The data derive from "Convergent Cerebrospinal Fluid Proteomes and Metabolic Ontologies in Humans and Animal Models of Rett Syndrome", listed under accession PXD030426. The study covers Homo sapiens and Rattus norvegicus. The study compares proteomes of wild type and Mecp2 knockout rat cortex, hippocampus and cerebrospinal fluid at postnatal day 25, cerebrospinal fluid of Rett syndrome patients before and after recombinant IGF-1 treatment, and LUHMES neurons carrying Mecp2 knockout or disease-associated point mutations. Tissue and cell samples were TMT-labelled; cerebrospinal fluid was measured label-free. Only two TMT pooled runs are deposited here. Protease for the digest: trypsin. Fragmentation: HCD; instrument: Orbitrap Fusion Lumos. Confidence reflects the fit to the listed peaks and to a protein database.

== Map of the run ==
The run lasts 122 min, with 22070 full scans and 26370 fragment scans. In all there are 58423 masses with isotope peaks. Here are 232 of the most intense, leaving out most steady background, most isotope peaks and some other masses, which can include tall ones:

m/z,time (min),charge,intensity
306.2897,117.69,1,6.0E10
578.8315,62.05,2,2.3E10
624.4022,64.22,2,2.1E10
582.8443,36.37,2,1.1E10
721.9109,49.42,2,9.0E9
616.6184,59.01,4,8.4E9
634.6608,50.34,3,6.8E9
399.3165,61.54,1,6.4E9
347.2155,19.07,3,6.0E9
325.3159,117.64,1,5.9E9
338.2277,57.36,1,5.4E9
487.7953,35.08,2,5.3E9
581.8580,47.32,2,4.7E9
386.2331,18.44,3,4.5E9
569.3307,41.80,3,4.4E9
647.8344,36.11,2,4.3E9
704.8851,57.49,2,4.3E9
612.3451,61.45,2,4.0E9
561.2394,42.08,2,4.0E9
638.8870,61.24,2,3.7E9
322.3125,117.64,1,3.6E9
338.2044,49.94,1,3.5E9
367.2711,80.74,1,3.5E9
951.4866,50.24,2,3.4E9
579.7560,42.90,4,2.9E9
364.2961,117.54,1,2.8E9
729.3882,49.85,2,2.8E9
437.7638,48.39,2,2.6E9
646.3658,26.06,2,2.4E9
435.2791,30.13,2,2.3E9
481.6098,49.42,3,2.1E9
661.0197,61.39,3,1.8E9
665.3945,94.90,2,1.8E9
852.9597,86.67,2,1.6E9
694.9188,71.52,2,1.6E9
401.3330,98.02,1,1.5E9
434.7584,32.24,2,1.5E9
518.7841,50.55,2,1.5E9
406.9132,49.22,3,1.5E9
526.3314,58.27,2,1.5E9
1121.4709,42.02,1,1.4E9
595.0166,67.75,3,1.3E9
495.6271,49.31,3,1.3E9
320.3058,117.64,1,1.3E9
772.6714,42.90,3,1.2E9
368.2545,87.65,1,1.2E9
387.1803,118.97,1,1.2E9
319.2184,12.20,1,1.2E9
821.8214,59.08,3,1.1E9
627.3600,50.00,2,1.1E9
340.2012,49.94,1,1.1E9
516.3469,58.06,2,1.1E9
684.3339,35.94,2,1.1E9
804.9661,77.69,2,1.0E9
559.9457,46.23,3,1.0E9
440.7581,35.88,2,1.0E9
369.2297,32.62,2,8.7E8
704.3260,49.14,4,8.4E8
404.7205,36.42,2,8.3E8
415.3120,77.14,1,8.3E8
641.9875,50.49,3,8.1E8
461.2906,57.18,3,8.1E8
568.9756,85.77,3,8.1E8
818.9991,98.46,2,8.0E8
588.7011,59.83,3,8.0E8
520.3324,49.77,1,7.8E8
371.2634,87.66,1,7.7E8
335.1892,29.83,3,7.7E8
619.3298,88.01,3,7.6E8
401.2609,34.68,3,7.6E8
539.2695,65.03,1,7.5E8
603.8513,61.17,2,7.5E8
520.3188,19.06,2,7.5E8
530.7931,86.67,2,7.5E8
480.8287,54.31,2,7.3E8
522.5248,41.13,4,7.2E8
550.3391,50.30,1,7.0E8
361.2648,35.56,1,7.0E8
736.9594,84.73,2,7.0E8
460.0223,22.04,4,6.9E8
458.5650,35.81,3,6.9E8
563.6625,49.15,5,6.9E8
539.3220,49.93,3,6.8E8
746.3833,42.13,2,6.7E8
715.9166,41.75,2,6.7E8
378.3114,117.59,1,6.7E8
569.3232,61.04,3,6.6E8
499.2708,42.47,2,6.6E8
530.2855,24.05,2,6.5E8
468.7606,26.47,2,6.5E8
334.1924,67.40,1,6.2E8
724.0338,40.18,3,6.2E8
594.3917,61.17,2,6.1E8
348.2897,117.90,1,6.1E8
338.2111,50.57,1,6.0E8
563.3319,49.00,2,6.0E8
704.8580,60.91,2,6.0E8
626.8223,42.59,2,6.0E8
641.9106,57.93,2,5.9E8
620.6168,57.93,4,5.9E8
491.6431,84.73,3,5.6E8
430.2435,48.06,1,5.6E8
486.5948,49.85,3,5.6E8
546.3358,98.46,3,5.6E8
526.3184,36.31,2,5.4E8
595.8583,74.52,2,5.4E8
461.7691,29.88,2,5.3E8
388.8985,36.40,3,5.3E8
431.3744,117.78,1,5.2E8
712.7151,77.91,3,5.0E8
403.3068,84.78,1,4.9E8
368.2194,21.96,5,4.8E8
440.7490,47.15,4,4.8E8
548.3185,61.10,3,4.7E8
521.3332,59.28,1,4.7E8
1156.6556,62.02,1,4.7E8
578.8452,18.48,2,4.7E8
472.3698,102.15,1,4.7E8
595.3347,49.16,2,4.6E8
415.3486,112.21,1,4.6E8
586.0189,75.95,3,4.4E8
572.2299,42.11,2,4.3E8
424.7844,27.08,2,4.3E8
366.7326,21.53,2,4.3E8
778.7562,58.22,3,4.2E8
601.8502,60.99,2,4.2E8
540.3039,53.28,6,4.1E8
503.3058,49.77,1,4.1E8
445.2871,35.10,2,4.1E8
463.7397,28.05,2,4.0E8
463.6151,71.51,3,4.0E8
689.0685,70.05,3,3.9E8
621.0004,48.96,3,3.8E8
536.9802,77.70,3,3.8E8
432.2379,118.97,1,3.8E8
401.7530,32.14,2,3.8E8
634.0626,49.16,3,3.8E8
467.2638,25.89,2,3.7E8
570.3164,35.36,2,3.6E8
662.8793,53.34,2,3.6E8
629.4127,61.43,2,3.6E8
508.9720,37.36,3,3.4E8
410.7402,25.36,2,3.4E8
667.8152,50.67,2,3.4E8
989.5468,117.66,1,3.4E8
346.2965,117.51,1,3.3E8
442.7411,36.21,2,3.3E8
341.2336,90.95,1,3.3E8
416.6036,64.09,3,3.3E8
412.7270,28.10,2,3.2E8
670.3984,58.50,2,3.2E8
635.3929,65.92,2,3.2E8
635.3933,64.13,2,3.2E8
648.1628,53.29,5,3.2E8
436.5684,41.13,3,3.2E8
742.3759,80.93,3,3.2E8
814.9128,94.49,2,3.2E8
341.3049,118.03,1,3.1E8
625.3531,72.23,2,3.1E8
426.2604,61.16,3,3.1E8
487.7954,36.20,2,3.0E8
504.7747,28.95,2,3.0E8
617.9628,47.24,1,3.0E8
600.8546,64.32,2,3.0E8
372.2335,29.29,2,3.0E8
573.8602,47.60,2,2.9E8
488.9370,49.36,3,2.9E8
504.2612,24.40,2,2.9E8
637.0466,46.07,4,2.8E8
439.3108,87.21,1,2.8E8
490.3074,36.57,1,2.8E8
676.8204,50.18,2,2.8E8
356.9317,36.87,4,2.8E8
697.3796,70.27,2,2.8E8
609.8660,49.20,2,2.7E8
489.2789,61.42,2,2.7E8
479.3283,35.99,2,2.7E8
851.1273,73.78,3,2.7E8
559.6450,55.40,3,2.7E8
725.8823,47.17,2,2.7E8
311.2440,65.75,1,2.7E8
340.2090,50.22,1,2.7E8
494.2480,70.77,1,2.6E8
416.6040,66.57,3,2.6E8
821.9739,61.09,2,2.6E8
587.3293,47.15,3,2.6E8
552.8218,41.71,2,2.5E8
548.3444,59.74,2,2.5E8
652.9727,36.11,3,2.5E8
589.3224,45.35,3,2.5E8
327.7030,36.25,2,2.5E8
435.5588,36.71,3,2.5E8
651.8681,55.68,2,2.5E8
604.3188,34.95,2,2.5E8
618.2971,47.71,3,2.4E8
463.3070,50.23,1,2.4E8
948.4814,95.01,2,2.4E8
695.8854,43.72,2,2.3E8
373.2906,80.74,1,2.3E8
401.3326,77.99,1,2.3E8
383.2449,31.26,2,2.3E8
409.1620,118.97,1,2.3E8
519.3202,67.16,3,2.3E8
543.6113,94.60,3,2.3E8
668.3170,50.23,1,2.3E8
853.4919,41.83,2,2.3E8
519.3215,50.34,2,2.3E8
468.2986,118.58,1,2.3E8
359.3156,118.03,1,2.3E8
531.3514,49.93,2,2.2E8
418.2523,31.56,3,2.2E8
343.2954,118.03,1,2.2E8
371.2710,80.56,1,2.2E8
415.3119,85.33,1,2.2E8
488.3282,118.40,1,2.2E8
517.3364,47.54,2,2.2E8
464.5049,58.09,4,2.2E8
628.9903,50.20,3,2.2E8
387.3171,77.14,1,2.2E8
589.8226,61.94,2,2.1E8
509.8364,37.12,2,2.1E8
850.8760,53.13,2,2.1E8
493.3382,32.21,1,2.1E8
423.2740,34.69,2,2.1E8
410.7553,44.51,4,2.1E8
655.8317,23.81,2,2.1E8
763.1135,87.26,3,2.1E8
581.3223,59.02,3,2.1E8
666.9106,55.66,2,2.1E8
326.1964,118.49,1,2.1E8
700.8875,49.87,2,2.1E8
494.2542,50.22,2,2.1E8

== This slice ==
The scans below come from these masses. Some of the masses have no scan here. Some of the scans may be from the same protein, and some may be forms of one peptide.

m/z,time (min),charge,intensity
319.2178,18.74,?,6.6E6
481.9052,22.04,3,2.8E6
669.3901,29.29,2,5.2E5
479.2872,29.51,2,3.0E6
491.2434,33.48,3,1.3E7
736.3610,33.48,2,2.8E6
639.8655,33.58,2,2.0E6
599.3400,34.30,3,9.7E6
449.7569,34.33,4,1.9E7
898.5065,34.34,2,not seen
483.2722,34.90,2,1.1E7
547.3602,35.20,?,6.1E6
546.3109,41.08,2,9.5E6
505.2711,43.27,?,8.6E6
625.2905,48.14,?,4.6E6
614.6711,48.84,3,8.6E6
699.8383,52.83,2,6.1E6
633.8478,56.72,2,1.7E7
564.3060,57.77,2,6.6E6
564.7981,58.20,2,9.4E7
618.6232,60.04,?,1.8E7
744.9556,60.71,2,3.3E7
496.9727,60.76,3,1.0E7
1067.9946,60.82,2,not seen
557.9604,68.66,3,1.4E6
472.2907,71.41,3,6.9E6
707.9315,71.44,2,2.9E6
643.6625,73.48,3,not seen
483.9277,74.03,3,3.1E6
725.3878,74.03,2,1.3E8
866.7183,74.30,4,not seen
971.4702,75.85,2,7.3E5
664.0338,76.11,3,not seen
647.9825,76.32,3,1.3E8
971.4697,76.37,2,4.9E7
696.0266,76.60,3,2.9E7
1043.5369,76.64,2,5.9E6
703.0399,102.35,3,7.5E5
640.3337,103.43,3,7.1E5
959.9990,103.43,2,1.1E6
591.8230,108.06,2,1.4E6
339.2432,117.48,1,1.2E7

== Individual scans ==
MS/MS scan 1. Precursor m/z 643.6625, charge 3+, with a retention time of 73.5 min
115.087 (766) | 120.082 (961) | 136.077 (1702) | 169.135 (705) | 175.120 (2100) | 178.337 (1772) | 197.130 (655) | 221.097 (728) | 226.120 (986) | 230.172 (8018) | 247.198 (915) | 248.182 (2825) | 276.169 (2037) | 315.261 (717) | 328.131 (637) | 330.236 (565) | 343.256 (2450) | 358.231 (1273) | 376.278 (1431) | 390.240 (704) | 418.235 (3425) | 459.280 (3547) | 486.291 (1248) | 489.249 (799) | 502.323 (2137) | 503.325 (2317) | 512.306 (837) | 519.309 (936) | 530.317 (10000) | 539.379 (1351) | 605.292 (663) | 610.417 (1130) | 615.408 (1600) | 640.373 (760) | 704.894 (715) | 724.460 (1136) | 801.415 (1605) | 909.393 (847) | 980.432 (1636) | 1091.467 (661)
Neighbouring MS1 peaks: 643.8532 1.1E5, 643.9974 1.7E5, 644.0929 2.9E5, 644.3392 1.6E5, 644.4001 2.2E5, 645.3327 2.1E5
Match: [+229.1629]-LPVANPQAC[+57.0215]ENW[+31.9898]LR (85%)
Explained peaks:
175.120 → y1
230.172 → cleaved tag
315.261 → a1
343.256 → b1
489.249 → y3-NH3
539.379 → b3
610.417 → b4
724.460 → b5
909.393 → y6
980.432 → y7
1091.467 → y8-NH3

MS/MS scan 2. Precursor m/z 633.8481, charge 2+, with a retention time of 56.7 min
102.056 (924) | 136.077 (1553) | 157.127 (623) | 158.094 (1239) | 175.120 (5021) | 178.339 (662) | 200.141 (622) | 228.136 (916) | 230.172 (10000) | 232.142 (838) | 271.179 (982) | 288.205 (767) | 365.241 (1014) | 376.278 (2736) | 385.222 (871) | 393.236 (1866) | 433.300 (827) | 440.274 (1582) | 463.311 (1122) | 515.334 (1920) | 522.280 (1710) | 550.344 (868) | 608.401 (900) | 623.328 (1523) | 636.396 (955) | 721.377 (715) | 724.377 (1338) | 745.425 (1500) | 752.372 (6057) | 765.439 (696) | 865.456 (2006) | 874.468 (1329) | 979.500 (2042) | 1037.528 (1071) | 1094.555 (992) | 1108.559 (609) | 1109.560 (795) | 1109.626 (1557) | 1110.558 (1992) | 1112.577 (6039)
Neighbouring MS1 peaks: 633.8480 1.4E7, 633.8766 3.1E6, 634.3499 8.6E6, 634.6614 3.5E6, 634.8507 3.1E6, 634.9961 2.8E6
Match: [+229.1629]-YETELNLR (99%)
Explained peaks:
102.056 → Imm-E
136.077 → Imm-Y
158.094 → y1-NH3
175.120 → y1
200.141 → LN-CO internal
228.136 → LN internal
230.172 → cleaved tag
271.179 → y2-NH3
288.205 → y2
365.241 → a1
385.222 → y3-NH3
393.236 → b1
515.334 → y4
522.280 → b2
623.328 → b3
724.377 → a4
745.425 → y6
752.372 → b4
865.456 → b5
874.468 → y7
979.500 → b6

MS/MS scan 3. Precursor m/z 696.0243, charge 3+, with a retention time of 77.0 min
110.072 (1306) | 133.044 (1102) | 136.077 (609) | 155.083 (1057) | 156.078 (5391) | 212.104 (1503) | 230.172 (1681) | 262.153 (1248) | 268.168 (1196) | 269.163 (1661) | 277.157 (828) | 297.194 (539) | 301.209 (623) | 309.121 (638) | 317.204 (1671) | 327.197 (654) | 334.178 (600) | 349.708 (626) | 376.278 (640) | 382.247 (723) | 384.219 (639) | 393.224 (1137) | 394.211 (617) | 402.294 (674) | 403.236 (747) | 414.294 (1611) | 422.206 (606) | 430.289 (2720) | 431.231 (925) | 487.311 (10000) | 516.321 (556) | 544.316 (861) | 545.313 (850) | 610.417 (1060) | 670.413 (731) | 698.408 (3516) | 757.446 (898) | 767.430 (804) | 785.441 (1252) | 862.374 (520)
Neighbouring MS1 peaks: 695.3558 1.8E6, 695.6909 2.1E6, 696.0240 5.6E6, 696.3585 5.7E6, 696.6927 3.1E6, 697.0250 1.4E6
Match: [+229.1629]-SLGPNSC[+57.0215]SANGPGLYLIH (99%)
Explained peaks:
110.072 → Imm-H
133.044 → Imm-C(cam)
136.077 → Imm-Y
155.083 → GP internal
156.078 → y1
212.104 → PN internal
230.172 → cleaved tag
268.168 → LGP internal
269.163 → y2
277.157 → LY internal
317.204 → b1
334.178 → GLY internal
382.247 → y3
402.294 → a2
430.289 → b2
431.231 → PGLY internal
487.311 → b3
544.316 → PGLYL internal
545.313 → y4
670.413 → a5
698.408 → b5
757.446 → a6
767.430 → b6-H2O
785.441 → b6

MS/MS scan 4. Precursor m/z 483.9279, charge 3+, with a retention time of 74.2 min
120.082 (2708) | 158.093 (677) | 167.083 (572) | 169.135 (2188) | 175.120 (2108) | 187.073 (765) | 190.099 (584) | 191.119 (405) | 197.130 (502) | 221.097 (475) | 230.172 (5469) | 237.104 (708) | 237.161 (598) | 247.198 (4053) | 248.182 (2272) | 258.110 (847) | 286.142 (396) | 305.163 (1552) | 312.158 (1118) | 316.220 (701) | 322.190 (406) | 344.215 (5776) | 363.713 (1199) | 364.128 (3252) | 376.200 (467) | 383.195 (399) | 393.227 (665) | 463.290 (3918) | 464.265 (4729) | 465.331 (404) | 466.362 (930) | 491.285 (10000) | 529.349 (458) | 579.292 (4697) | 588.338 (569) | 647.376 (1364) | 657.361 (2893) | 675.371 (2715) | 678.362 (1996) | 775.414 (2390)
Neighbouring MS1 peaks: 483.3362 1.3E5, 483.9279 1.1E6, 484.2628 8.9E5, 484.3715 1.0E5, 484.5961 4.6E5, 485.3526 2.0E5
Match: [+229.1629]-NFPSPVDAAFR (99%)
Explained peaks:
120.082 → Imm-F
158.093 → y1-NH3
169.135 → PV-CO internal
175.120 → y1
187.073 → DA internal
197.130 → PV internal
230.172 → cleaved tag
258.110 → DAA internal
286.142 → VDA internal
305.163 → y2-NH3
312.158 → PVD internal
316.220 → a1
322.190 → y2
344.215 → b1
376.200 → y3-NH3
383.195 → PVDA internal
393.227 → y3
463.290 → a2
464.265 → y4
491.285 → b2
579.292 → y5
588.338 → b3
647.376 → a4
657.361 → b4-H2O
675.371 → b4
678.362 → y6
775.414 → y7

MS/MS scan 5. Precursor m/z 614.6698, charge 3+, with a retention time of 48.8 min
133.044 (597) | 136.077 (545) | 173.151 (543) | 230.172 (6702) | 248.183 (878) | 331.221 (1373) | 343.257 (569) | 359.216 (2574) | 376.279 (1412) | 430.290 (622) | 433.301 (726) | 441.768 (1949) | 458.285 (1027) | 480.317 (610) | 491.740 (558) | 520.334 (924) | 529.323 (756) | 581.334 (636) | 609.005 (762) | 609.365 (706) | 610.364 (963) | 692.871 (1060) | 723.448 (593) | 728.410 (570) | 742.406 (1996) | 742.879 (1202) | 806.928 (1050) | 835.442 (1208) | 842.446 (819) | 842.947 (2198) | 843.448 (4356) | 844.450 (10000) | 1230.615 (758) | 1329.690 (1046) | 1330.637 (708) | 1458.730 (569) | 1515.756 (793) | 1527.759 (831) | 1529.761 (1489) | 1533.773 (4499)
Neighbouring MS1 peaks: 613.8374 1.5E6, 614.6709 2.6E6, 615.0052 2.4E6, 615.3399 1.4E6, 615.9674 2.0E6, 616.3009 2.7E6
Match: [+229.1629]-EVATNSELVQSGK[+229.1629] with a sodium ion in place of a proton (+21.982 Da); the site is not settled (90%)
Explained peaks:
230.172 → cleaved tag
331.221 → a1
359.216 → b1
376.279 → y1
430.290 → a2
433.301 → y2
458.285 → b2
520.334 → y3
529.323 → b3
609.005 → p-NH3^3+
692.871 → y11^2+
742.406 → y12^2+

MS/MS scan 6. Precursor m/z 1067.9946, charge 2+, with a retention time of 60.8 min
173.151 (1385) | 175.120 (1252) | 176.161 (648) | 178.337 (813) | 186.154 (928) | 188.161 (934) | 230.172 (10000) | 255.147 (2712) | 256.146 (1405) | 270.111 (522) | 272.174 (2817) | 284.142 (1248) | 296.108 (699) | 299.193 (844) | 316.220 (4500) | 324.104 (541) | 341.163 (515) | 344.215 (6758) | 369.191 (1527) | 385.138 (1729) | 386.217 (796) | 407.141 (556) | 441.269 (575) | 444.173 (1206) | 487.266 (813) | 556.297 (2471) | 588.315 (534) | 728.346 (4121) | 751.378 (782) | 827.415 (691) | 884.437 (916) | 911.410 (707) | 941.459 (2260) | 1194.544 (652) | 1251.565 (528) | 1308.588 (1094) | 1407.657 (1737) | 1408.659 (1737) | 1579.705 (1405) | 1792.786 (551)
Match: [+229.1629]-NPDGDVGGPWC[+57.0215]YTTNPR (99%)
Explained peaks:
175.120 → y1
230.172 → cleaved tag
255.147 → y2-NH3
256.146 → PW-CO internal
270.111 → PDG internal
272.174 → y2
284.142 → PW internal
296.108 → C[+57.0215]Y-CO internal
316.220 → a1
324.104 → C[+57.0215]Y internal
341.163 → GPW internal
344.215 → b1
369.191 → y3-NH3
385.138 → PDGD internal
386.217 → y3
441.269 → b2
444.173 → PWC[+57.0215] internal
487.266 → y4
556.297 → b3
588.315 → y5
728.346 → b5
751.378 → y6
827.415 → b6
884.437 → b7
911.410 → y7
941.459 → b8
1194.544 → y9
1251.565 → y10
1308.588 → y11
1407.657 → y12
1408.659 → y12 M+1
1579.705 → y14

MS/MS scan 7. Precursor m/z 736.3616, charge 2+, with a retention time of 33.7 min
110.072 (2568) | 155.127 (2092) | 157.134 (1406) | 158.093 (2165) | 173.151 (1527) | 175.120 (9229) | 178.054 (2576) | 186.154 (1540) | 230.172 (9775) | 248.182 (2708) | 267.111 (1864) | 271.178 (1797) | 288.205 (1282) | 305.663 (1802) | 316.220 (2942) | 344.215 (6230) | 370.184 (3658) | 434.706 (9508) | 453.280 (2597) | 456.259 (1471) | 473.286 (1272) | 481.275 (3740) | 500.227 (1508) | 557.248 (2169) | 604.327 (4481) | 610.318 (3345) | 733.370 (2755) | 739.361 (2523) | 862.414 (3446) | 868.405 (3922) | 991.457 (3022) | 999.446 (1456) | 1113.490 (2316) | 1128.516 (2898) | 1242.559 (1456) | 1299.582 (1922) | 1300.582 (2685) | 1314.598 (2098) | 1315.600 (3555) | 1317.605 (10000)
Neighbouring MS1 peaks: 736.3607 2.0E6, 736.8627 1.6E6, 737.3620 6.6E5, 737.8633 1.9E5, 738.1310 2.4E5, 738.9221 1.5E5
Match: [+229.1629]-NHEEEMNALR (99%)
Explained peaks:
110.072 → Imm-H
158.093 → y1-NH3
175.120 → y1
230.172 → cleaved tag
267.111 → HE internal
271.178 → y2-NH3
288.205 → y2
316.220 → a1
344.215 → b1
434.706 → b5^2+
453.280 → a2
456.259 → y4-NH3
473.286 → y4
481.275 → b2
500.227 → b6^2+
557.248 → b7^2+
604.327 → y5
610.318 → b3
733.370 → y6
739.361 → b4
862.414 → y7
868.405 → b5
991.457 → y8
999.446 → b6
1113.490 → b7
1128.516 → y9

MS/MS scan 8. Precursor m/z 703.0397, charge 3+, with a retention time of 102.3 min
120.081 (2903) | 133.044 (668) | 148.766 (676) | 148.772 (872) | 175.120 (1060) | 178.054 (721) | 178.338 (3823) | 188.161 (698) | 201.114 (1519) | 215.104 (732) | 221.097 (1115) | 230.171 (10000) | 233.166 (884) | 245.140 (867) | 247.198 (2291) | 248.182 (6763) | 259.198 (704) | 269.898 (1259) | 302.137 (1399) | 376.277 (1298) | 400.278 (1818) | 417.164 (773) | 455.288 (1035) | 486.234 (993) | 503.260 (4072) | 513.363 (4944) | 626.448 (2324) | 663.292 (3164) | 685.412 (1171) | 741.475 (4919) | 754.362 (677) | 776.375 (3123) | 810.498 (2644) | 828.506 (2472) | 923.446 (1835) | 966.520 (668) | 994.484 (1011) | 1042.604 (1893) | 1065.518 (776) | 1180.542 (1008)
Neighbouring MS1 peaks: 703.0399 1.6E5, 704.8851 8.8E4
Match: [+229.1629]-GIILDSVDAAFIC[+57.0215]PGSSR (99%)
Explained peaks:
120.081 → Imm-F
133.044 → Imm-C(cam)
175.120 → y1
215.104 → VD internal
230.171 → cleaved tag
259.198 → a1
302.137 → DSV internal
400.278 → b2
417.164 → DSVD internal
455.288 → IILD internal
486.234 → y5-NH3
503.260 → y5
513.363 → b3
626.448 → b4
663.292 → y6
741.475 → b5
776.375 → y7
810.498 → b6-H2O
828.506 → b6
923.446 → y8
994.484 → y9
1042.604 → b8
1065.518 → y10
1180.542 → y11

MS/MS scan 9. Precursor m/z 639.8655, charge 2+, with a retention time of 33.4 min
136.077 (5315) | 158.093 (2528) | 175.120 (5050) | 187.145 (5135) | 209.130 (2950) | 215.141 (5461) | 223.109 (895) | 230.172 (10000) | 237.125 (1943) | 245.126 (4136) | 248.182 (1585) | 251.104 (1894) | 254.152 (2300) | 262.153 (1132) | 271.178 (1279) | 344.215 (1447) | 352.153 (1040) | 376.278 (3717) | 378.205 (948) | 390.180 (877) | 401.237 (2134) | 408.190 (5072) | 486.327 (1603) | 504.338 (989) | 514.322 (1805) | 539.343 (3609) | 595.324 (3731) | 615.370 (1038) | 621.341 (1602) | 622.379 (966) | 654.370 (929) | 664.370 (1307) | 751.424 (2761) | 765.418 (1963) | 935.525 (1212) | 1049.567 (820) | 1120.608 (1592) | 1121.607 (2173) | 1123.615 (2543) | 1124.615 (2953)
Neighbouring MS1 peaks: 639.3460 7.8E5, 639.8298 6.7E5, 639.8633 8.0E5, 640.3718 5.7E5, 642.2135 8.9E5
Match: [+229.1629]-NGITC[+57.0215]QK[+229.1629] (99%)
Explained peaks:
230.172 → cleaved tag
344.215 → b1
376.278 → y1
401.237 → b2
486.327 → a3
504.338 → y2
514.322 → b3
615.370 → b4
664.370 → y3
765.418 → y4
935.525 → y6

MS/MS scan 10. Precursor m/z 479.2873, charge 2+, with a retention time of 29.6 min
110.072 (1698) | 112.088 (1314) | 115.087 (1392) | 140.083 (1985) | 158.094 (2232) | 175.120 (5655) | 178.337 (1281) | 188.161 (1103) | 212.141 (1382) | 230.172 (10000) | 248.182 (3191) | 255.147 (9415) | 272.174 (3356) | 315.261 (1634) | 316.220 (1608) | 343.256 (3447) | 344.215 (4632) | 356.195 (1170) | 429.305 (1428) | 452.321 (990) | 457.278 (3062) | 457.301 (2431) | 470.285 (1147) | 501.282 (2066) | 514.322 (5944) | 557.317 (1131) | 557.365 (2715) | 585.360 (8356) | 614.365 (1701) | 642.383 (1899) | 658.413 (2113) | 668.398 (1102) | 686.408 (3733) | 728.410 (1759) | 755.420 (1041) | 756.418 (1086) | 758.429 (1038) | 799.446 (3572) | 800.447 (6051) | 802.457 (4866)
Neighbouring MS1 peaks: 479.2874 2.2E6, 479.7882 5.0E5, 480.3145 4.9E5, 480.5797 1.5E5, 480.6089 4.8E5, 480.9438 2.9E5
Match: [+229.1629]-NLGATPR (99%)
Explained peaks:
112.088 → Imm-R-NH3
158.094 → y1-NH3
175.120 → y1
230.172 → cleaved tag
255.147 → y2-NH3
272.174 → y2
316.220 → a1
344.215 → b1
356.195 → y3-NH3
429.305 → a2
457.301 → b2
470.285 → p-H2O^2+
501.282 → y5
514.322 → b3
557.365 → a4
585.360 → b4
614.365 → y6
658.413 → a5
668.398 → b5-H2O
686.408 → b5

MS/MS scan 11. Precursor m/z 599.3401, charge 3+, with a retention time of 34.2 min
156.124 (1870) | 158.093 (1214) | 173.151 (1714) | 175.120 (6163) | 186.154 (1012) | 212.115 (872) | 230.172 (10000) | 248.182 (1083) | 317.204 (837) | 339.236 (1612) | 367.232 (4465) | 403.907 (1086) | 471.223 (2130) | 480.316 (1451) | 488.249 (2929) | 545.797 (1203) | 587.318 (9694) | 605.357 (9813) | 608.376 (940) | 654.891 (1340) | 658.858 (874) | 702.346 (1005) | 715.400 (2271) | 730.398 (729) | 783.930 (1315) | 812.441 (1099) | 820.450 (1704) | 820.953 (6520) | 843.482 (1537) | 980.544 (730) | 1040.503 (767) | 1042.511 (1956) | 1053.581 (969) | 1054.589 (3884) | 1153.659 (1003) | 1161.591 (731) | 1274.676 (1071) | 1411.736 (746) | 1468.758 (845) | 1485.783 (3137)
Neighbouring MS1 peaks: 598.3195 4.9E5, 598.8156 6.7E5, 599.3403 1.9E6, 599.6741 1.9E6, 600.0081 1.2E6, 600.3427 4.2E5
Match: [+229.1629]-HIQK[+229.1629]EDVPSER (99%)
Explained peaks:
158.093 → y1-NH3
175.120 → y1
230.172 → cleaved tag
339.236 → a1
367.232 → b1
471.223 → y4-NH3
480.316 → b2
488.249 → y4
587.318 → y5
605.357 → b6^2+
608.376 → b3
654.891 → b7^2+
658.858 → y9^2+
702.346 → y6
715.400 → y10^2+
730.398 → QK[+229.1629]ED internal

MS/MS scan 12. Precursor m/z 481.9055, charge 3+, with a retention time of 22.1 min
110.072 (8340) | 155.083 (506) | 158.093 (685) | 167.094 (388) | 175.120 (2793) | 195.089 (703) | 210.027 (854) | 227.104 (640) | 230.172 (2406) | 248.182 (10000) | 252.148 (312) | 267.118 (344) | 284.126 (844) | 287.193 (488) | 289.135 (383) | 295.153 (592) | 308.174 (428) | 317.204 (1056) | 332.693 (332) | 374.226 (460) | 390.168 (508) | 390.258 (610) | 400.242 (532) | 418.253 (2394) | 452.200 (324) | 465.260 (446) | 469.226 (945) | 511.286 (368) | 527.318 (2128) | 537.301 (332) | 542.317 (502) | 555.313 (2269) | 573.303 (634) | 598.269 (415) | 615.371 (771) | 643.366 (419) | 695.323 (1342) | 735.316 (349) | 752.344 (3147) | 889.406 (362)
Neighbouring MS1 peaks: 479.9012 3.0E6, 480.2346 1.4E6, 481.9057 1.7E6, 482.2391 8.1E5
Match: [+229.1629]-STHHGPEYMR (99%)
Explained peaks:
110.072 → Imm-H
155.083 → GP internal
158.093 → y1-NH3
167.094 → HG-CO internal
175.120 → y1
195.089 → HG internal
227.104 → PE internal
230.172 → cleaved tag
284.126 → GPE internal
289.135 → y2-NH3
317.204 → b1
390.168 → PEY internal
390.258 → a2
400.242 → b2-H2O
418.253 → b2
452.200 → y3-NH3
469.226 → y3
527.318 → a3
537.301 → b3-H2O
555.313 → b3
598.269 → y4
695.323 → y5
735.316 → y6-NH3
752.344 → y6
889.406 → y7

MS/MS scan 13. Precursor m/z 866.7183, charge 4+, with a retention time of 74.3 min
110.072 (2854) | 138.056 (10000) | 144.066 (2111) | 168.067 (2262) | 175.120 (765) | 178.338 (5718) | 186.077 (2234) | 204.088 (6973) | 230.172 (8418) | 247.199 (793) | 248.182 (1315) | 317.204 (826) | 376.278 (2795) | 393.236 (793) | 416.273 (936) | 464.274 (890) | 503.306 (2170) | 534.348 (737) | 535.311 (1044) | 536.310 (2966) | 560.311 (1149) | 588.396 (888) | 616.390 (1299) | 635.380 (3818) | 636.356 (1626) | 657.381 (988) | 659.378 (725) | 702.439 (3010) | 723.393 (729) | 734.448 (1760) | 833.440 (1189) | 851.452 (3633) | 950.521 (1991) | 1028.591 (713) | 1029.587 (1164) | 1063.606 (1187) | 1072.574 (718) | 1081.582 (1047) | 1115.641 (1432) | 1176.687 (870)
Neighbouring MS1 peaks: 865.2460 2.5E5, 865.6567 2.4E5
Match: [+229.1629]-YAATSQVLLPSK[+229.1629]DVMQGTDEHVVC[+57.0215]K[+229.1629] (99%)
Explained peaks:
110.072 → Imm-H
230.172 → cleaved tag
376.278 → y1
393.236 → b1
464.274 → b2
535.311 → b3
536.310 → y2
635.380 → y3
636.356 → b4
657.381 → PSK[+229.1629]D internal
723.393 → b5
734.448 → y4
833.440 → b6-H2O
851.452 → b6
950.521 → b7
1063.606 → b8
1176.687 → b9

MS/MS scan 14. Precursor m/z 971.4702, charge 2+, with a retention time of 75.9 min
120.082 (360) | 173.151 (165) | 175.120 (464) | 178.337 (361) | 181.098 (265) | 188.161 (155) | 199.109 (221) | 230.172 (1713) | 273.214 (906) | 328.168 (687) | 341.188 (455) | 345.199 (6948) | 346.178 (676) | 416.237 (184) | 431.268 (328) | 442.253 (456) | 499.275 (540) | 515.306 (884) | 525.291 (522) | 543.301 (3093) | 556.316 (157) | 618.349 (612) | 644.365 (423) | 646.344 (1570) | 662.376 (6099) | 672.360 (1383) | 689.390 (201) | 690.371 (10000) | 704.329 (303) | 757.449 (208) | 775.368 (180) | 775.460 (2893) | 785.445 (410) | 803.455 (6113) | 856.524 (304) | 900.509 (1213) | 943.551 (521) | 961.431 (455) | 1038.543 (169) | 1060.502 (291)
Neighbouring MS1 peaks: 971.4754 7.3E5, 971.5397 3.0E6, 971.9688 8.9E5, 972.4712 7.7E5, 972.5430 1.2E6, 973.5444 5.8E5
Match: [+229.1629]-GEC[+57.0215]QAEGVLFFQGDR (90%)
Explained peaks:
120.082 → Imm-F
175.120 → y1
230.172 → cleaved tag
416.237 → b2
704.329 → b4
775.368 → b5
961.431 → b7
1038.543 → y9
1060.502 → b8

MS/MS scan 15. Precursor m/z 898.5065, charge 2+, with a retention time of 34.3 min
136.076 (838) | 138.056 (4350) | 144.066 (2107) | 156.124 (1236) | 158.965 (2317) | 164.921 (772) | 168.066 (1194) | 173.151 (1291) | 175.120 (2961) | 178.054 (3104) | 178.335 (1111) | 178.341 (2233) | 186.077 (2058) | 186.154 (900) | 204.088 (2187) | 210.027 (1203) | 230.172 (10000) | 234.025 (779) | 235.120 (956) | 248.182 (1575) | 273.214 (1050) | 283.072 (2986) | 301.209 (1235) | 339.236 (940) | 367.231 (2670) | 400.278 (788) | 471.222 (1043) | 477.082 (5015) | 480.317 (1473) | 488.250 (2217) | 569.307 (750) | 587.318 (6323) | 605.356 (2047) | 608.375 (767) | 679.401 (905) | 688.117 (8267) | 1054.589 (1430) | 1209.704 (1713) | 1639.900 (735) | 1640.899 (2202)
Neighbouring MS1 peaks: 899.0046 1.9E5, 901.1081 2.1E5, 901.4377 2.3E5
Same neutral mass as scan 11, at another charge and at about the same time. The peaks in common include scan 11's b1, b2, b3, b6^2+, y1, y4 and y5.
Match: [+229.1629]-HIQK[+229.1629]EDVPSER (99%)
Explained peaks:
175.120 → y1
230.172 → cleaved tag
339.236 → a1
367.231 → b1
471.222 → y4-NH3
480.317 → b2
488.250 → y4
569.307 → y5-H2O
587.318 → y5
605.356 → b6^2+
608.375 → b3
1209.704 → b6

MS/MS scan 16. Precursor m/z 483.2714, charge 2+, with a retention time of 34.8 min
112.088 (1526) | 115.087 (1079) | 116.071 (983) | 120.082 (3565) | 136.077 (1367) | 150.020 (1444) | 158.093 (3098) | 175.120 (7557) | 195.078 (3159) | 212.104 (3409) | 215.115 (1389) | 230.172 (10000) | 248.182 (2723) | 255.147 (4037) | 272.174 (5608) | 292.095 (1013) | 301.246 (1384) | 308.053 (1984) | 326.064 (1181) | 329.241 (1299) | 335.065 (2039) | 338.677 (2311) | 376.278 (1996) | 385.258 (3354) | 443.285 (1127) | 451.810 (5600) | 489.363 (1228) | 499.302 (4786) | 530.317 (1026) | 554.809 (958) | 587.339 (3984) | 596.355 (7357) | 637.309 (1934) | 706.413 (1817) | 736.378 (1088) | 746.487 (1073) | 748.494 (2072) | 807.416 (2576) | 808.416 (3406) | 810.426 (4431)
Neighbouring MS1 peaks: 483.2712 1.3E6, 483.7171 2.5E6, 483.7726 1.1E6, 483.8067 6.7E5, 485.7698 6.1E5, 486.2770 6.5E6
Match: [+229.1629]-VNSGFGR (99%)
Explained peaks:
112.088 → Imm-R-NH3
120.082 → Imm-F
158.093 → y1-NH3
175.120 → y1
215.115 → y2-NH3
230.172 → cleaved tag
301.246 → a1
329.241 → b1
443.285 → b2
530.317 → b3
587.339 → b4
637.309 → y6

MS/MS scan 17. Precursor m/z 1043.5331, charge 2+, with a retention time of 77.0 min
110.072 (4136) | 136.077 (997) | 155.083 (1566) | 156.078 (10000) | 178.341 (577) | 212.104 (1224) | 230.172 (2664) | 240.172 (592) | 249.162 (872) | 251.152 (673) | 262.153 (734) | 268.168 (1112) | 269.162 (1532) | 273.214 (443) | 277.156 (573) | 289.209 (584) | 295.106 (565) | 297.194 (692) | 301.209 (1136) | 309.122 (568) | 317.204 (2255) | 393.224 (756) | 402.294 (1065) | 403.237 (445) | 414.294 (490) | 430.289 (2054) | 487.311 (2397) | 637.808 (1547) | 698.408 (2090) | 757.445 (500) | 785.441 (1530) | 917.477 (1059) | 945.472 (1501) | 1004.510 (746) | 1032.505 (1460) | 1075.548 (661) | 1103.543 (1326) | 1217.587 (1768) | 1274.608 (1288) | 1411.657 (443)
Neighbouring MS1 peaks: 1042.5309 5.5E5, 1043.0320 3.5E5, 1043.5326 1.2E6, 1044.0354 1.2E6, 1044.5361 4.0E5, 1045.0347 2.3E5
The same neutral mass as scan 3, at another charge and at about the same time. The peaks in common include scan 3's b1, b2, b3, b5, b6, y1 and y2.
Match: [+229.1629]-SLGPNSC[+57.0215]SANGPGLYLIH (99%)
Explained peaks:
110.072 → Imm-H
136.077 → Imm-Y
155.083 → GP internal
156.078 → y1
212.104 → PN internal
230.172 → cleaved tag
249.162 → LY-CO internal
251.152 → y2-H2O
268.168 → LGP internal
269.162 → y2
277.156 → LY internal
289.209 → a1
317.204 → b1
402.294 → a2
430.289 → b2
487.311 → b3
698.408 → b5
757.445 → a6
785.441 → b6
917.477 → a7
945.472 → b7
1004.510 → a8
1032.505 → b8
1075.548 → a9
1103.543 → b9
1217.587 → b10
1274.608 → b11
1411.657 → b13-NH3

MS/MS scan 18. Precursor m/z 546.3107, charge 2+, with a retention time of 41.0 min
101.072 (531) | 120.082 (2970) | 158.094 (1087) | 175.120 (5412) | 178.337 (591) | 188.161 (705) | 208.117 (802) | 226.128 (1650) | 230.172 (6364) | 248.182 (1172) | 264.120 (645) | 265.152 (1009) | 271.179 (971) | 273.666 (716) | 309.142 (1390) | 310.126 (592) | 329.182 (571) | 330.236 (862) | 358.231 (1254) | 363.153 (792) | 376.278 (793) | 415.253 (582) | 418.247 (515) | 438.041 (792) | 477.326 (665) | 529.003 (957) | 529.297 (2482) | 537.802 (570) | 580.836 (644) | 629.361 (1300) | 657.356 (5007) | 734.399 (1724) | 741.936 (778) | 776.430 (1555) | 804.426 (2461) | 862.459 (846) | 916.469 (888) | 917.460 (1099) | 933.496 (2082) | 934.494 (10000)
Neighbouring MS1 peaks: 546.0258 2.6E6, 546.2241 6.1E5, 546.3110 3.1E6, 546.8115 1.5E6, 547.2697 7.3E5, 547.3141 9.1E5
Match: [+229.1629]-QGNQFLR (99%)
Explained peaks:
101.072 → Imm-Q
120.082 → Imm-F
158.094 → y1-NH3
175.120 → y1
230.172 → cleaved tag
271.179 → y2-NH3
330.236 → a1
358.231 → b1
415.253 → b2
418.247 → y3-NH3
529.297 → b3
537.802 → p-NH3^2+
629.361 → a4
657.356 → b4
734.399 → y6
776.430 → a5
804.426 → b5

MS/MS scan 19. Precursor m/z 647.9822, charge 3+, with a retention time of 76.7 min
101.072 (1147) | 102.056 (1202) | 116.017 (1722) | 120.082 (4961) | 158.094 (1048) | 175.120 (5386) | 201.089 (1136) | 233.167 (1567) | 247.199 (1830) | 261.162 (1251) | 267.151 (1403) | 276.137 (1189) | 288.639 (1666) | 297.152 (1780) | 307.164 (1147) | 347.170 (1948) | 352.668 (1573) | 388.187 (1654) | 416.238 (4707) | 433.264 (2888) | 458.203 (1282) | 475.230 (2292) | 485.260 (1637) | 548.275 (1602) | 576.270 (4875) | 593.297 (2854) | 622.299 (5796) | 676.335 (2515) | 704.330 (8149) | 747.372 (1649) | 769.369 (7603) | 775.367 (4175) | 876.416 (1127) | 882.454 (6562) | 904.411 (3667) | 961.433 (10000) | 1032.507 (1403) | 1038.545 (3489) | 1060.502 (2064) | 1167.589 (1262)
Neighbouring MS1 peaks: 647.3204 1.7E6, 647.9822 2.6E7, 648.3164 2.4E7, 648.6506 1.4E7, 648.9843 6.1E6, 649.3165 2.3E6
Same neutral mass as scan 14, at another charge. The peaks in common include that scan's b2, b4, b5, b7, b8, y1 and y9.
Match: [+229.1629]-GEC[+57.0215]QAEGVLFFQGDR (99%)
Explained peaks:
101.072 → Imm-Q
102.056 → Imm-E
120.082 → Imm-F
158.094 → y1-NH3
175.120 → y1
201.089 → AE internal
233.167 → LF-CO internal
261.162 → LF internal
276.137 → FQ internal
347.170 → y3
416.238 → b2
458.203 → y4-NH3
475.230 → y4
548.275 → a3
576.270 → b3
622.299 → y5
676.335 → a4
704.330 → b4
747.372 → a5
769.369 → y6
775.367 → b5
876.416 → a6
882.454 → y7
904.411 → b6
961.433 → b7
1032.507 → a8
1038.545 → y9
1060.502 → b8
1167.589 → y10

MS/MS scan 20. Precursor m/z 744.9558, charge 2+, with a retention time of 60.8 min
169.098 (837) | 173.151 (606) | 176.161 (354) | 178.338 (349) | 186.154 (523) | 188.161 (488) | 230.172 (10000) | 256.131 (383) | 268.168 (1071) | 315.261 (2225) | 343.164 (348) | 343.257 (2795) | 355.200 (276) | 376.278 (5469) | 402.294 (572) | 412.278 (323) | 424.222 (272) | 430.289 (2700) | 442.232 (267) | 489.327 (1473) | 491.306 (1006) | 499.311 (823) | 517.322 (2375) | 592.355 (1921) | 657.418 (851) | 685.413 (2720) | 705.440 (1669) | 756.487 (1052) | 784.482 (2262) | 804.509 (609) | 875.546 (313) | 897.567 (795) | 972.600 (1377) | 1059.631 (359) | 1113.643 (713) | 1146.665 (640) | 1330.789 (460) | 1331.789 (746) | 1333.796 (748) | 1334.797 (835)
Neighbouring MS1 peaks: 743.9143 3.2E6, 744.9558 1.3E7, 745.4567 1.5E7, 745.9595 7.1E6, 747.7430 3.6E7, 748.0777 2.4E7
Match: [+229.1629]-LSSPAVITDK[+229.1629] (99%)
Explained peaks:
169.098 → PA internal
230.172 → cleaved tag
256.131 → SPA internal
268.168 → PAV internal
315.261 → a1
343.164 → SSPA internal
343.257 → b1
355.200 → SPAV internal
376.278 → y1
402.294 → a2
412.278 → b2-H2O
430.289 → b2
489.327 → a3
491.306 → y2
499.311 → b3-H2O
517.322 → b3
592.355 → y3
657.418 → a5
685.413 → b5
705.440 → y4
756.487 → a6
784.482 → b6
804.509 → y5
875.546 → y6
897.567 → b7
972.600 → y7
1059.631 → y8
1113.643 → b9
1146.665 → y9

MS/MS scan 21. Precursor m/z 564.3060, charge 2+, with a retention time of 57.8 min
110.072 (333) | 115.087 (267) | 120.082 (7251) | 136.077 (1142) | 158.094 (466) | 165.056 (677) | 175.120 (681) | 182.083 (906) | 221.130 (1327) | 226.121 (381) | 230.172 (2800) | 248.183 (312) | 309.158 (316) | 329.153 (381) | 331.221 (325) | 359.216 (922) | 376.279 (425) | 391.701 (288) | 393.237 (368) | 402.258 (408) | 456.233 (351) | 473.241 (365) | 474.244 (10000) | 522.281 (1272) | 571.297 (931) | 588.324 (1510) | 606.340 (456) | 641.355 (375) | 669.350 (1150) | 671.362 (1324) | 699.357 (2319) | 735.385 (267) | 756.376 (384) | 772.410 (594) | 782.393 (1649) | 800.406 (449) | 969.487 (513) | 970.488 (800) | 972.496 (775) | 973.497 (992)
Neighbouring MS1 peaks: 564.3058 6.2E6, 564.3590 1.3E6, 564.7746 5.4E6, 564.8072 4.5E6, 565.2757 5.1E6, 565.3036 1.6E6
Match: [+229.1629]-YEFLNGR (95%)
Explained peaks:
120.082 → Imm-F
136.077 → Imm-Y
158.094 → y1-NH3
175.120 → y1
230.172 → cleaved tag
393.237 → b1
522.281 → b2
606.340 → y5
641.355 → a3
669.350 → b3
735.385 → y6

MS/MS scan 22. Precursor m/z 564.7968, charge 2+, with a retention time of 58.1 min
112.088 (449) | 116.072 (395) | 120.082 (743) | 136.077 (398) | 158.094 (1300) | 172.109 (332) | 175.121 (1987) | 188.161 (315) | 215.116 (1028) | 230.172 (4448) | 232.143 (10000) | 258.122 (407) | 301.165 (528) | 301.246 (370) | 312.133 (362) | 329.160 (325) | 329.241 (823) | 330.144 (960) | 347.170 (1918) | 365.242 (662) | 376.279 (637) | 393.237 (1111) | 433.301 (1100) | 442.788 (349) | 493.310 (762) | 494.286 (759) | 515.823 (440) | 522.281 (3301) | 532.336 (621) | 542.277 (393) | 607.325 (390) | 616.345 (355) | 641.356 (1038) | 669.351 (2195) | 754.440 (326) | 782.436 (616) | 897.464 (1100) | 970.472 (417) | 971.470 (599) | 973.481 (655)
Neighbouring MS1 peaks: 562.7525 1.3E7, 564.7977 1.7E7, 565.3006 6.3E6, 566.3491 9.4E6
Relative to scan 21, the neutral mass is about 0.98 Da heavier. Recurring here: scan 21's b1, b2, b3 and y1. Moved by the same mass: scan 21's y5 to 607.325.
Match: [+229.1629]-YEFLN[+0.9840]GR (99%)
Explained peaks:
112.088 → Imm-R-NH3
120.082 → Imm-F
136.077 → Imm-Y
158.094 → y1-NH3
175.121 → y1
215.116 → y2-NH3
230.172 → cleaved tag
232.143 → y2
329.160 → y3-H2O
330.144 → y3-NH3
347.170 → y3
365.242 → a1
393.237 → b1
494.286 → a2
522.281 → b2
607.325 → y5
641.356 → a3
669.351 → b3
754.440 → a4
782.436 → b4
897.464 → b5

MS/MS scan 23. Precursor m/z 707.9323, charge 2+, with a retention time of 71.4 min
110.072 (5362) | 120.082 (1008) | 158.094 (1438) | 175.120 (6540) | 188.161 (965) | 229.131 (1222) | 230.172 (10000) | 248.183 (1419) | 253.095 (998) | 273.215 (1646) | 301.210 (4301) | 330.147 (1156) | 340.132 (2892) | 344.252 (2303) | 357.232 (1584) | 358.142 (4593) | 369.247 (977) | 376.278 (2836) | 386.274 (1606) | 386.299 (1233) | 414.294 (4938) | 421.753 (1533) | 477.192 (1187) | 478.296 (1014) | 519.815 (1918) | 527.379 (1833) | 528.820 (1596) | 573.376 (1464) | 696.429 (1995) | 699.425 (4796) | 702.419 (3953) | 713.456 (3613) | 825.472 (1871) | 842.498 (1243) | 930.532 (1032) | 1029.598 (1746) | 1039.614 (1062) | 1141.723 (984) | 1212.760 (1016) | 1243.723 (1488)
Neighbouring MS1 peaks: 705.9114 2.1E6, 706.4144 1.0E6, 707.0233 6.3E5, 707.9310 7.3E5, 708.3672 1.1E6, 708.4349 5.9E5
Match: [+229.1629]-RVLDELTLAR (99%)
Explained peaks:
158.094 → y1-NH3
175.120 → y1
229.131 → y2-NH3
230.172 → cleaved tag
386.274 → b1
421.753 → b5^2+
478.296 → b6^2+
519.815 → b7-H2O^2+
528.820 → b7^2+
573.376 → y5
696.429 → b4-NH3
699.425 → p-NH3^2+
702.419 → y6
713.456 → b4
825.472 → b5-NH3
842.498 → b5
930.532 → y8
1029.598 → y9
1039.614 → b7-NH3

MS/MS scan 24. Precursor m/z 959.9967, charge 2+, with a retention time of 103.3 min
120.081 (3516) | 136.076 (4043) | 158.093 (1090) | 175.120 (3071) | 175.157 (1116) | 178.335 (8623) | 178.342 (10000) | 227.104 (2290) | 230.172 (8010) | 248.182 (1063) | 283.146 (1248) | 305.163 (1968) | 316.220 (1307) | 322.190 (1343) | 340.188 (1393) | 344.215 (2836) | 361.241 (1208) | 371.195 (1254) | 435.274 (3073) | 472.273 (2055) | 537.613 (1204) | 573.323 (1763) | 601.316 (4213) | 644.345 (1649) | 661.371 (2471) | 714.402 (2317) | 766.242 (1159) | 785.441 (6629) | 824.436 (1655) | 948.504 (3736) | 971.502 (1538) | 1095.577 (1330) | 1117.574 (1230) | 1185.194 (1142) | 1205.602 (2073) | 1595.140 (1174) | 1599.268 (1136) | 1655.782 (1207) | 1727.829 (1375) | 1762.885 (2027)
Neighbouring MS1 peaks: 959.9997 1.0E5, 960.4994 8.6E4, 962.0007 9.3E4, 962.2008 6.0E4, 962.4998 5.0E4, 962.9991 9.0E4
Match: [+229.1629]-NQELAYFYPELFR (99%)
Explained peaks:
120.081 → Imm-F
136.076 → Imm-Y
158.093 → y1-NH3
175.120 → y1
227.104 → PE internal
230.172 → cleaved tag
305.163 → y2-NH3
316.220 → a1
322.190 → y2
340.188 → PEL internal
344.215 → b1
371.195 → QEL internal
435.274 → y3
472.273 → b2
573.323 → a3
601.316 → b3
644.345 → y5-NH3
661.371 → y5
714.402 → b4
785.441 → b5
824.436 → y6
948.504 → b6
971.502 → y7
1095.577 → b7
1205.602 → y9

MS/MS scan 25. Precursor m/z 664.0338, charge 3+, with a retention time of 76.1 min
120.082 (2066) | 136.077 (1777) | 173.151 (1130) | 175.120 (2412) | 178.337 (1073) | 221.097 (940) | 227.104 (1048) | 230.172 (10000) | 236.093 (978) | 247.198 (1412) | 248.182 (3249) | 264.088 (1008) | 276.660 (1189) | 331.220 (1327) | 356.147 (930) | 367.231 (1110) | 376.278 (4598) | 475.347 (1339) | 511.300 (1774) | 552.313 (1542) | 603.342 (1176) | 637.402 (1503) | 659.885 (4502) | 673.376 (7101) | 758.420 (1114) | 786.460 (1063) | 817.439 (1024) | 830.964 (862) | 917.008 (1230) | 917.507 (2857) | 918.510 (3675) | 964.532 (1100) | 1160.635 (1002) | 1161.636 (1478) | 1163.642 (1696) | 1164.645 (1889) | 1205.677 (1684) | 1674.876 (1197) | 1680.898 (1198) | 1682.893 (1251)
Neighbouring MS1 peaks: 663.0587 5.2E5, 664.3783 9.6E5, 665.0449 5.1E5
Match: no confident match

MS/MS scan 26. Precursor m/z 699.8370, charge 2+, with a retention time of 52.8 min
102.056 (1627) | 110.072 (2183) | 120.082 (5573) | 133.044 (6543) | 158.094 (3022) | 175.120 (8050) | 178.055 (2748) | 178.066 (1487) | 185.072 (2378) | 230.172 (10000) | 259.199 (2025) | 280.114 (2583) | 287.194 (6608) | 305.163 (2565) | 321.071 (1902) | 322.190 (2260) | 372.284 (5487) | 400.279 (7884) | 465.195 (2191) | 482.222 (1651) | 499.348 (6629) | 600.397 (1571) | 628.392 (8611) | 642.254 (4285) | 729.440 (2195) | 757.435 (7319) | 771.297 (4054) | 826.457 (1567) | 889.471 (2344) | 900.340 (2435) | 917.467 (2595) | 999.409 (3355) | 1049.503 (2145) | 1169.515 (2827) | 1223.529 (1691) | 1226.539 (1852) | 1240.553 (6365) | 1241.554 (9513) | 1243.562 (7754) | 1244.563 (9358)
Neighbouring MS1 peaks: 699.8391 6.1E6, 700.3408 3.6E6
Match: [+229.1629]-GIVEEC[+57.0215]C[+57.0215]FR (99%)
Explained peaks:
102.056 → Imm-E
120.082 → Imm-F
133.044 → Imm-C(cam)
158.094 → y1-NH3
175.120 → y1
230.172 → cleaved tag
259.199 → a1
287.194 → b1
305.163 → y2-NH3
321.071 → C[+57.0215]C[+57.0215] internal
322.190 → y2
372.284 → a2
400.279 → b2
465.195 → y3-NH3
482.222 → y3
499.348 → b3
600.397 → a4
628.392 → b4
642.254 → y4
729.440 → a5
757.435 → b5
771.297 → y5
889.471 → a6
900.340 → y6
917.467 → b6
999.409 → y7

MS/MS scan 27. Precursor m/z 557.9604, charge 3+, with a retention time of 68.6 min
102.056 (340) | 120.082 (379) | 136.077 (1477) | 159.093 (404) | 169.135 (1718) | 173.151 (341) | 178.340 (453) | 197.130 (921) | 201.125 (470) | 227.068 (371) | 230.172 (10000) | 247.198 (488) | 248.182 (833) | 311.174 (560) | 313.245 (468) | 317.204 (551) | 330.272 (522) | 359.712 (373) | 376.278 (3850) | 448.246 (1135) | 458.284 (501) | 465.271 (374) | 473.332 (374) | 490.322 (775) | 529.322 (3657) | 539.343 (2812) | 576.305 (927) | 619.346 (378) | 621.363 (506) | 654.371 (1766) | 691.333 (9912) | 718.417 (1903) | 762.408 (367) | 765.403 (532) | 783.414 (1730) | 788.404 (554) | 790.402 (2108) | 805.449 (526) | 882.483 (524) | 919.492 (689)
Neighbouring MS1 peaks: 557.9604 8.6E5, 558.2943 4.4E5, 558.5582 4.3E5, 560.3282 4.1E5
Match: [+229.1629]-SMQDVVEDYK[+229.1629] (99%)
Explained peaks:
102.056 → Imm-E
136.077 → Imm-Y
230.172 → cleaved tag
317.204 → b1
376.278 → y1
448.246 → b2
539.343 → y2
576.305 → b3
654.371 → y3
691.333 → b4
762.408 → a5
765.403 → y4-H2O
783.414 → y4
790.402 → b5
882.483 → y5

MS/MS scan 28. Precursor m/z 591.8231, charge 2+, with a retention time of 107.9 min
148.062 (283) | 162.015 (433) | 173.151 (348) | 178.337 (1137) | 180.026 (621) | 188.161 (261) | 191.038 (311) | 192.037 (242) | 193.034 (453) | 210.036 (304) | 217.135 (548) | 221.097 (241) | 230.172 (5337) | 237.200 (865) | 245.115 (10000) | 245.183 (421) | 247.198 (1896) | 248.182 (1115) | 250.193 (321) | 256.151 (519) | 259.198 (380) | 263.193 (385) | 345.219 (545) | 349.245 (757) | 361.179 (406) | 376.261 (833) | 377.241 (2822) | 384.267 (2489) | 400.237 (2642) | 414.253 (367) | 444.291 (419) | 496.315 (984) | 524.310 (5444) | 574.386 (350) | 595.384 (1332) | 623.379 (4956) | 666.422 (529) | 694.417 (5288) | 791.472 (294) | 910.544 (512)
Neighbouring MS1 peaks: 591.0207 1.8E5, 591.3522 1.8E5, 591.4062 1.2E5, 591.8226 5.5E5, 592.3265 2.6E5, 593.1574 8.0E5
Match: [+229.1629]-FFVAPFPE (99%)
Explained peaks:
148.062 → y1
230.172 → cleaved tag
245.115 → y2
349.245 → a1
377.241 → b1
496.315 → a2
524.310 → b2
595.384 → a3
623.379 → b3
666.422 → a4
694.417 → b4
791.472 → b5

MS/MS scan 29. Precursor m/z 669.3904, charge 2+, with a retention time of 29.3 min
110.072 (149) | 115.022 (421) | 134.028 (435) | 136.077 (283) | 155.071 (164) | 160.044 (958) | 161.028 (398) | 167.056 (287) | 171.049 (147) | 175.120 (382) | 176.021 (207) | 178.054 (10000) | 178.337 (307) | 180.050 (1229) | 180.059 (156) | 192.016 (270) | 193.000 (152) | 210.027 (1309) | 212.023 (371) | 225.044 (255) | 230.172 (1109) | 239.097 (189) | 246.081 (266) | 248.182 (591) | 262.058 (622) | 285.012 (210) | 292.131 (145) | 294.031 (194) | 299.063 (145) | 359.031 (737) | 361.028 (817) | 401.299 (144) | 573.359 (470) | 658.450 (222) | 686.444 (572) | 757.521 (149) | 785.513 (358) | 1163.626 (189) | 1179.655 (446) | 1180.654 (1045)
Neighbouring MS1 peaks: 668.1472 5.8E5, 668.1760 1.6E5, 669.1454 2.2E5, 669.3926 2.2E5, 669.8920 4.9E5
Match: K[+229.1629]SQLVYQSR (50%)
Explained peaks:
136.077 → Imm-Y
175.120 → y1
230.172 → cleaved tag
573.359 → b3
658.450 → a4
686.444 → b4
785.513 → b5

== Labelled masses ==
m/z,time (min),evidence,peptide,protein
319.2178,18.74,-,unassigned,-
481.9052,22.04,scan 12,[+229.1629]-STHHGPEYMR,HPX
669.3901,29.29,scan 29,K[+229.1629]SQLVYQSR (uncertain),"LGALS3BP, if the peptide is right"
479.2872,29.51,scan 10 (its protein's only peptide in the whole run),[+229.1629]-NLGATPR,MAN2A2 (rests on one peptide)
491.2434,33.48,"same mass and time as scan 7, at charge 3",[+229.1629]-NHEEEMNALR,KRT14 (or a close relative)
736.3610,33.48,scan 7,[+229.1629]-NHEEEMNALR,KRT14 (or a close relative)
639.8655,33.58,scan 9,[+229.1629]-NGITC[+57.0215]QK[+229.1629],PLG
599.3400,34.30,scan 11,[+229.1629]-HIQK[+229.1629]EDVPSER,"CSN1S1 of Bos taurus, a contaminant"
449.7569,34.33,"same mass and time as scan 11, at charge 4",[+229.1629]-HIQK[+229.1629]EDVPSER,"CSN1S1 of Bos taurus, a contaminant"
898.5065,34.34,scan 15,[+229.1629]-HIQK[+229.1629]EDVPSER,"CSN1S1 of Bos taurus, a contaminant"
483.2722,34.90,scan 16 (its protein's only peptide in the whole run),[+229.1629]-VNSGFGR,HSPA13 (rests on one peptide)
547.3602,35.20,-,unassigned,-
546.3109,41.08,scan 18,[+229.1629]-QGNQFLR,HPX
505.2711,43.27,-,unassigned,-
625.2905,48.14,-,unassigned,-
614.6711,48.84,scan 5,"[+229.1629]-EVATNSELVQSGK[+229.1629], carrying a sodium ion in place of a proton (+21.982 Da) at an undetermined site",KRT14 (or a close relative)
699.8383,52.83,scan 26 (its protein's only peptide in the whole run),[+229.1629]-GIVEEC[+57.0215]C[+57.0215]FR,IGF2 (rests on one peptide)
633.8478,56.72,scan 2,[+229.1629]-YETELNLR,KRT14 (or a close relative)
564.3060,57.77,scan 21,[+229.1629]-YEFLNGR,PLG
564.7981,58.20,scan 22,[+229.1629]-YEFLN[+0.9840]GR,PLG
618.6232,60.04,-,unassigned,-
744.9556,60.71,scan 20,[+229.1629]-LSSPAVITDK[+229.1629],PLG
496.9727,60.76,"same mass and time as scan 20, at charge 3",[+229.1629]-LSSPAVITDK[+229.1629],PLG
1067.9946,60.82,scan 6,[+229.1629]-NPDGDVGGPWC[+57.0215]YTTNPR,PLG
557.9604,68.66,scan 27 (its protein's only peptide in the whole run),[+229.1629]-SMQDVVEDYK[+229.1629],KRT77 (or a close relative) (rests on one peptide)
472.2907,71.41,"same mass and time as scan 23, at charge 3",[+229.1629]-RVLDELTLAR,KRT14 (or a close relative)
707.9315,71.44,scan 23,[+229.1629]-RVLDELTLAR,KRT14 (or a close relative)
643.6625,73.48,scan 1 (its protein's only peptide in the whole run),[+229.1629]-LPVANPQAC[+57.0215]ENW[+31.9898]LR,C1R (rests on one peptide)
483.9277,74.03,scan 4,[+229.1629]-NFPSPVDAAFR,HPX
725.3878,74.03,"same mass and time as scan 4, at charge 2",[+229.1629]-NFPSPVDAAFR,HPX
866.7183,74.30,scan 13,[+229.1629]-YAATSQVLLPSK[+229.1629]DVMQGTDEHVVC[+57.0215]K[+229.1629],IGHM
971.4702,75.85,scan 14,[+229.1629]-GEC[+57.0215]QAEGVLFFQGDR,HPX
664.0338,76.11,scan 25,unassigned,-
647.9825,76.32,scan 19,[+229.1629]-GEC[+57.0215]QAEGVLFFQGDR,HPX
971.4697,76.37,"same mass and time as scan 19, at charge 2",[+229.1629]-GEC[+57.0215]QAEGVLFFQGDR,HPX
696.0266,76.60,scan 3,[+229.1629]-SLGPNSC[+57.0215]SANGPGLYLIH,HPX
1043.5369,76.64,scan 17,[+229.1629]-SLGPNSC[+57.0215]SANGPGLYLIH,HPX
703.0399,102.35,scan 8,[+229.1629]-GIILDSVDAAFIC[+57.0215]PGSSR,HPX
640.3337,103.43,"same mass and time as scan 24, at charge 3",[+229.1629]-NQELAYFYPELFR,"CSN1S1 of Bos taurus, a contaminant"
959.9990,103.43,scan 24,[+229.1629]-NQELAYFYPELFR,"CSN1S1 of Bos taurus, a contaminant"
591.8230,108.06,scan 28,[+229.1629]-FFVAPFPE,"CSN1S1 of Bos taurus, a contaminant"
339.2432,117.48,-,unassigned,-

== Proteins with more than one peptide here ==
- Scans 2, 5, 7 and 23: 4 peptides of Keratin, type I cytoskeletal 14 (KRT14, P02533, Homo sapiens). These scans cover residues 204-211, 223-232, 252-261 and 316-328 of its 472 residues. Each could also come from a close relative.
- Scans 3, 4, 8, 12, 14, 17, 18 and 19: 6 peptides of Hemopexin (HPX, P02790, Homo sapiens). These scans cover residues 92-102, 152-166, 202-208, 247-256, 354-371 and 412-429 of its 462 residues.
- Scans 6, 9, 20, 21 and 22: 4 peptides of Plasminogen (PLG, P00747, Homo sapiens). These scans cover residues 120-126, 533-549, 671-680 and 732-738 of its 810 residues.
- Scans 11, 15, 24 and 28: 3 peptides of Alpha-S1-casein (CSN1S1, P02662, Bos taurus), a common contaminant. These scans cover residues 38-45, 95-105 and 154-166 of its 214 residues.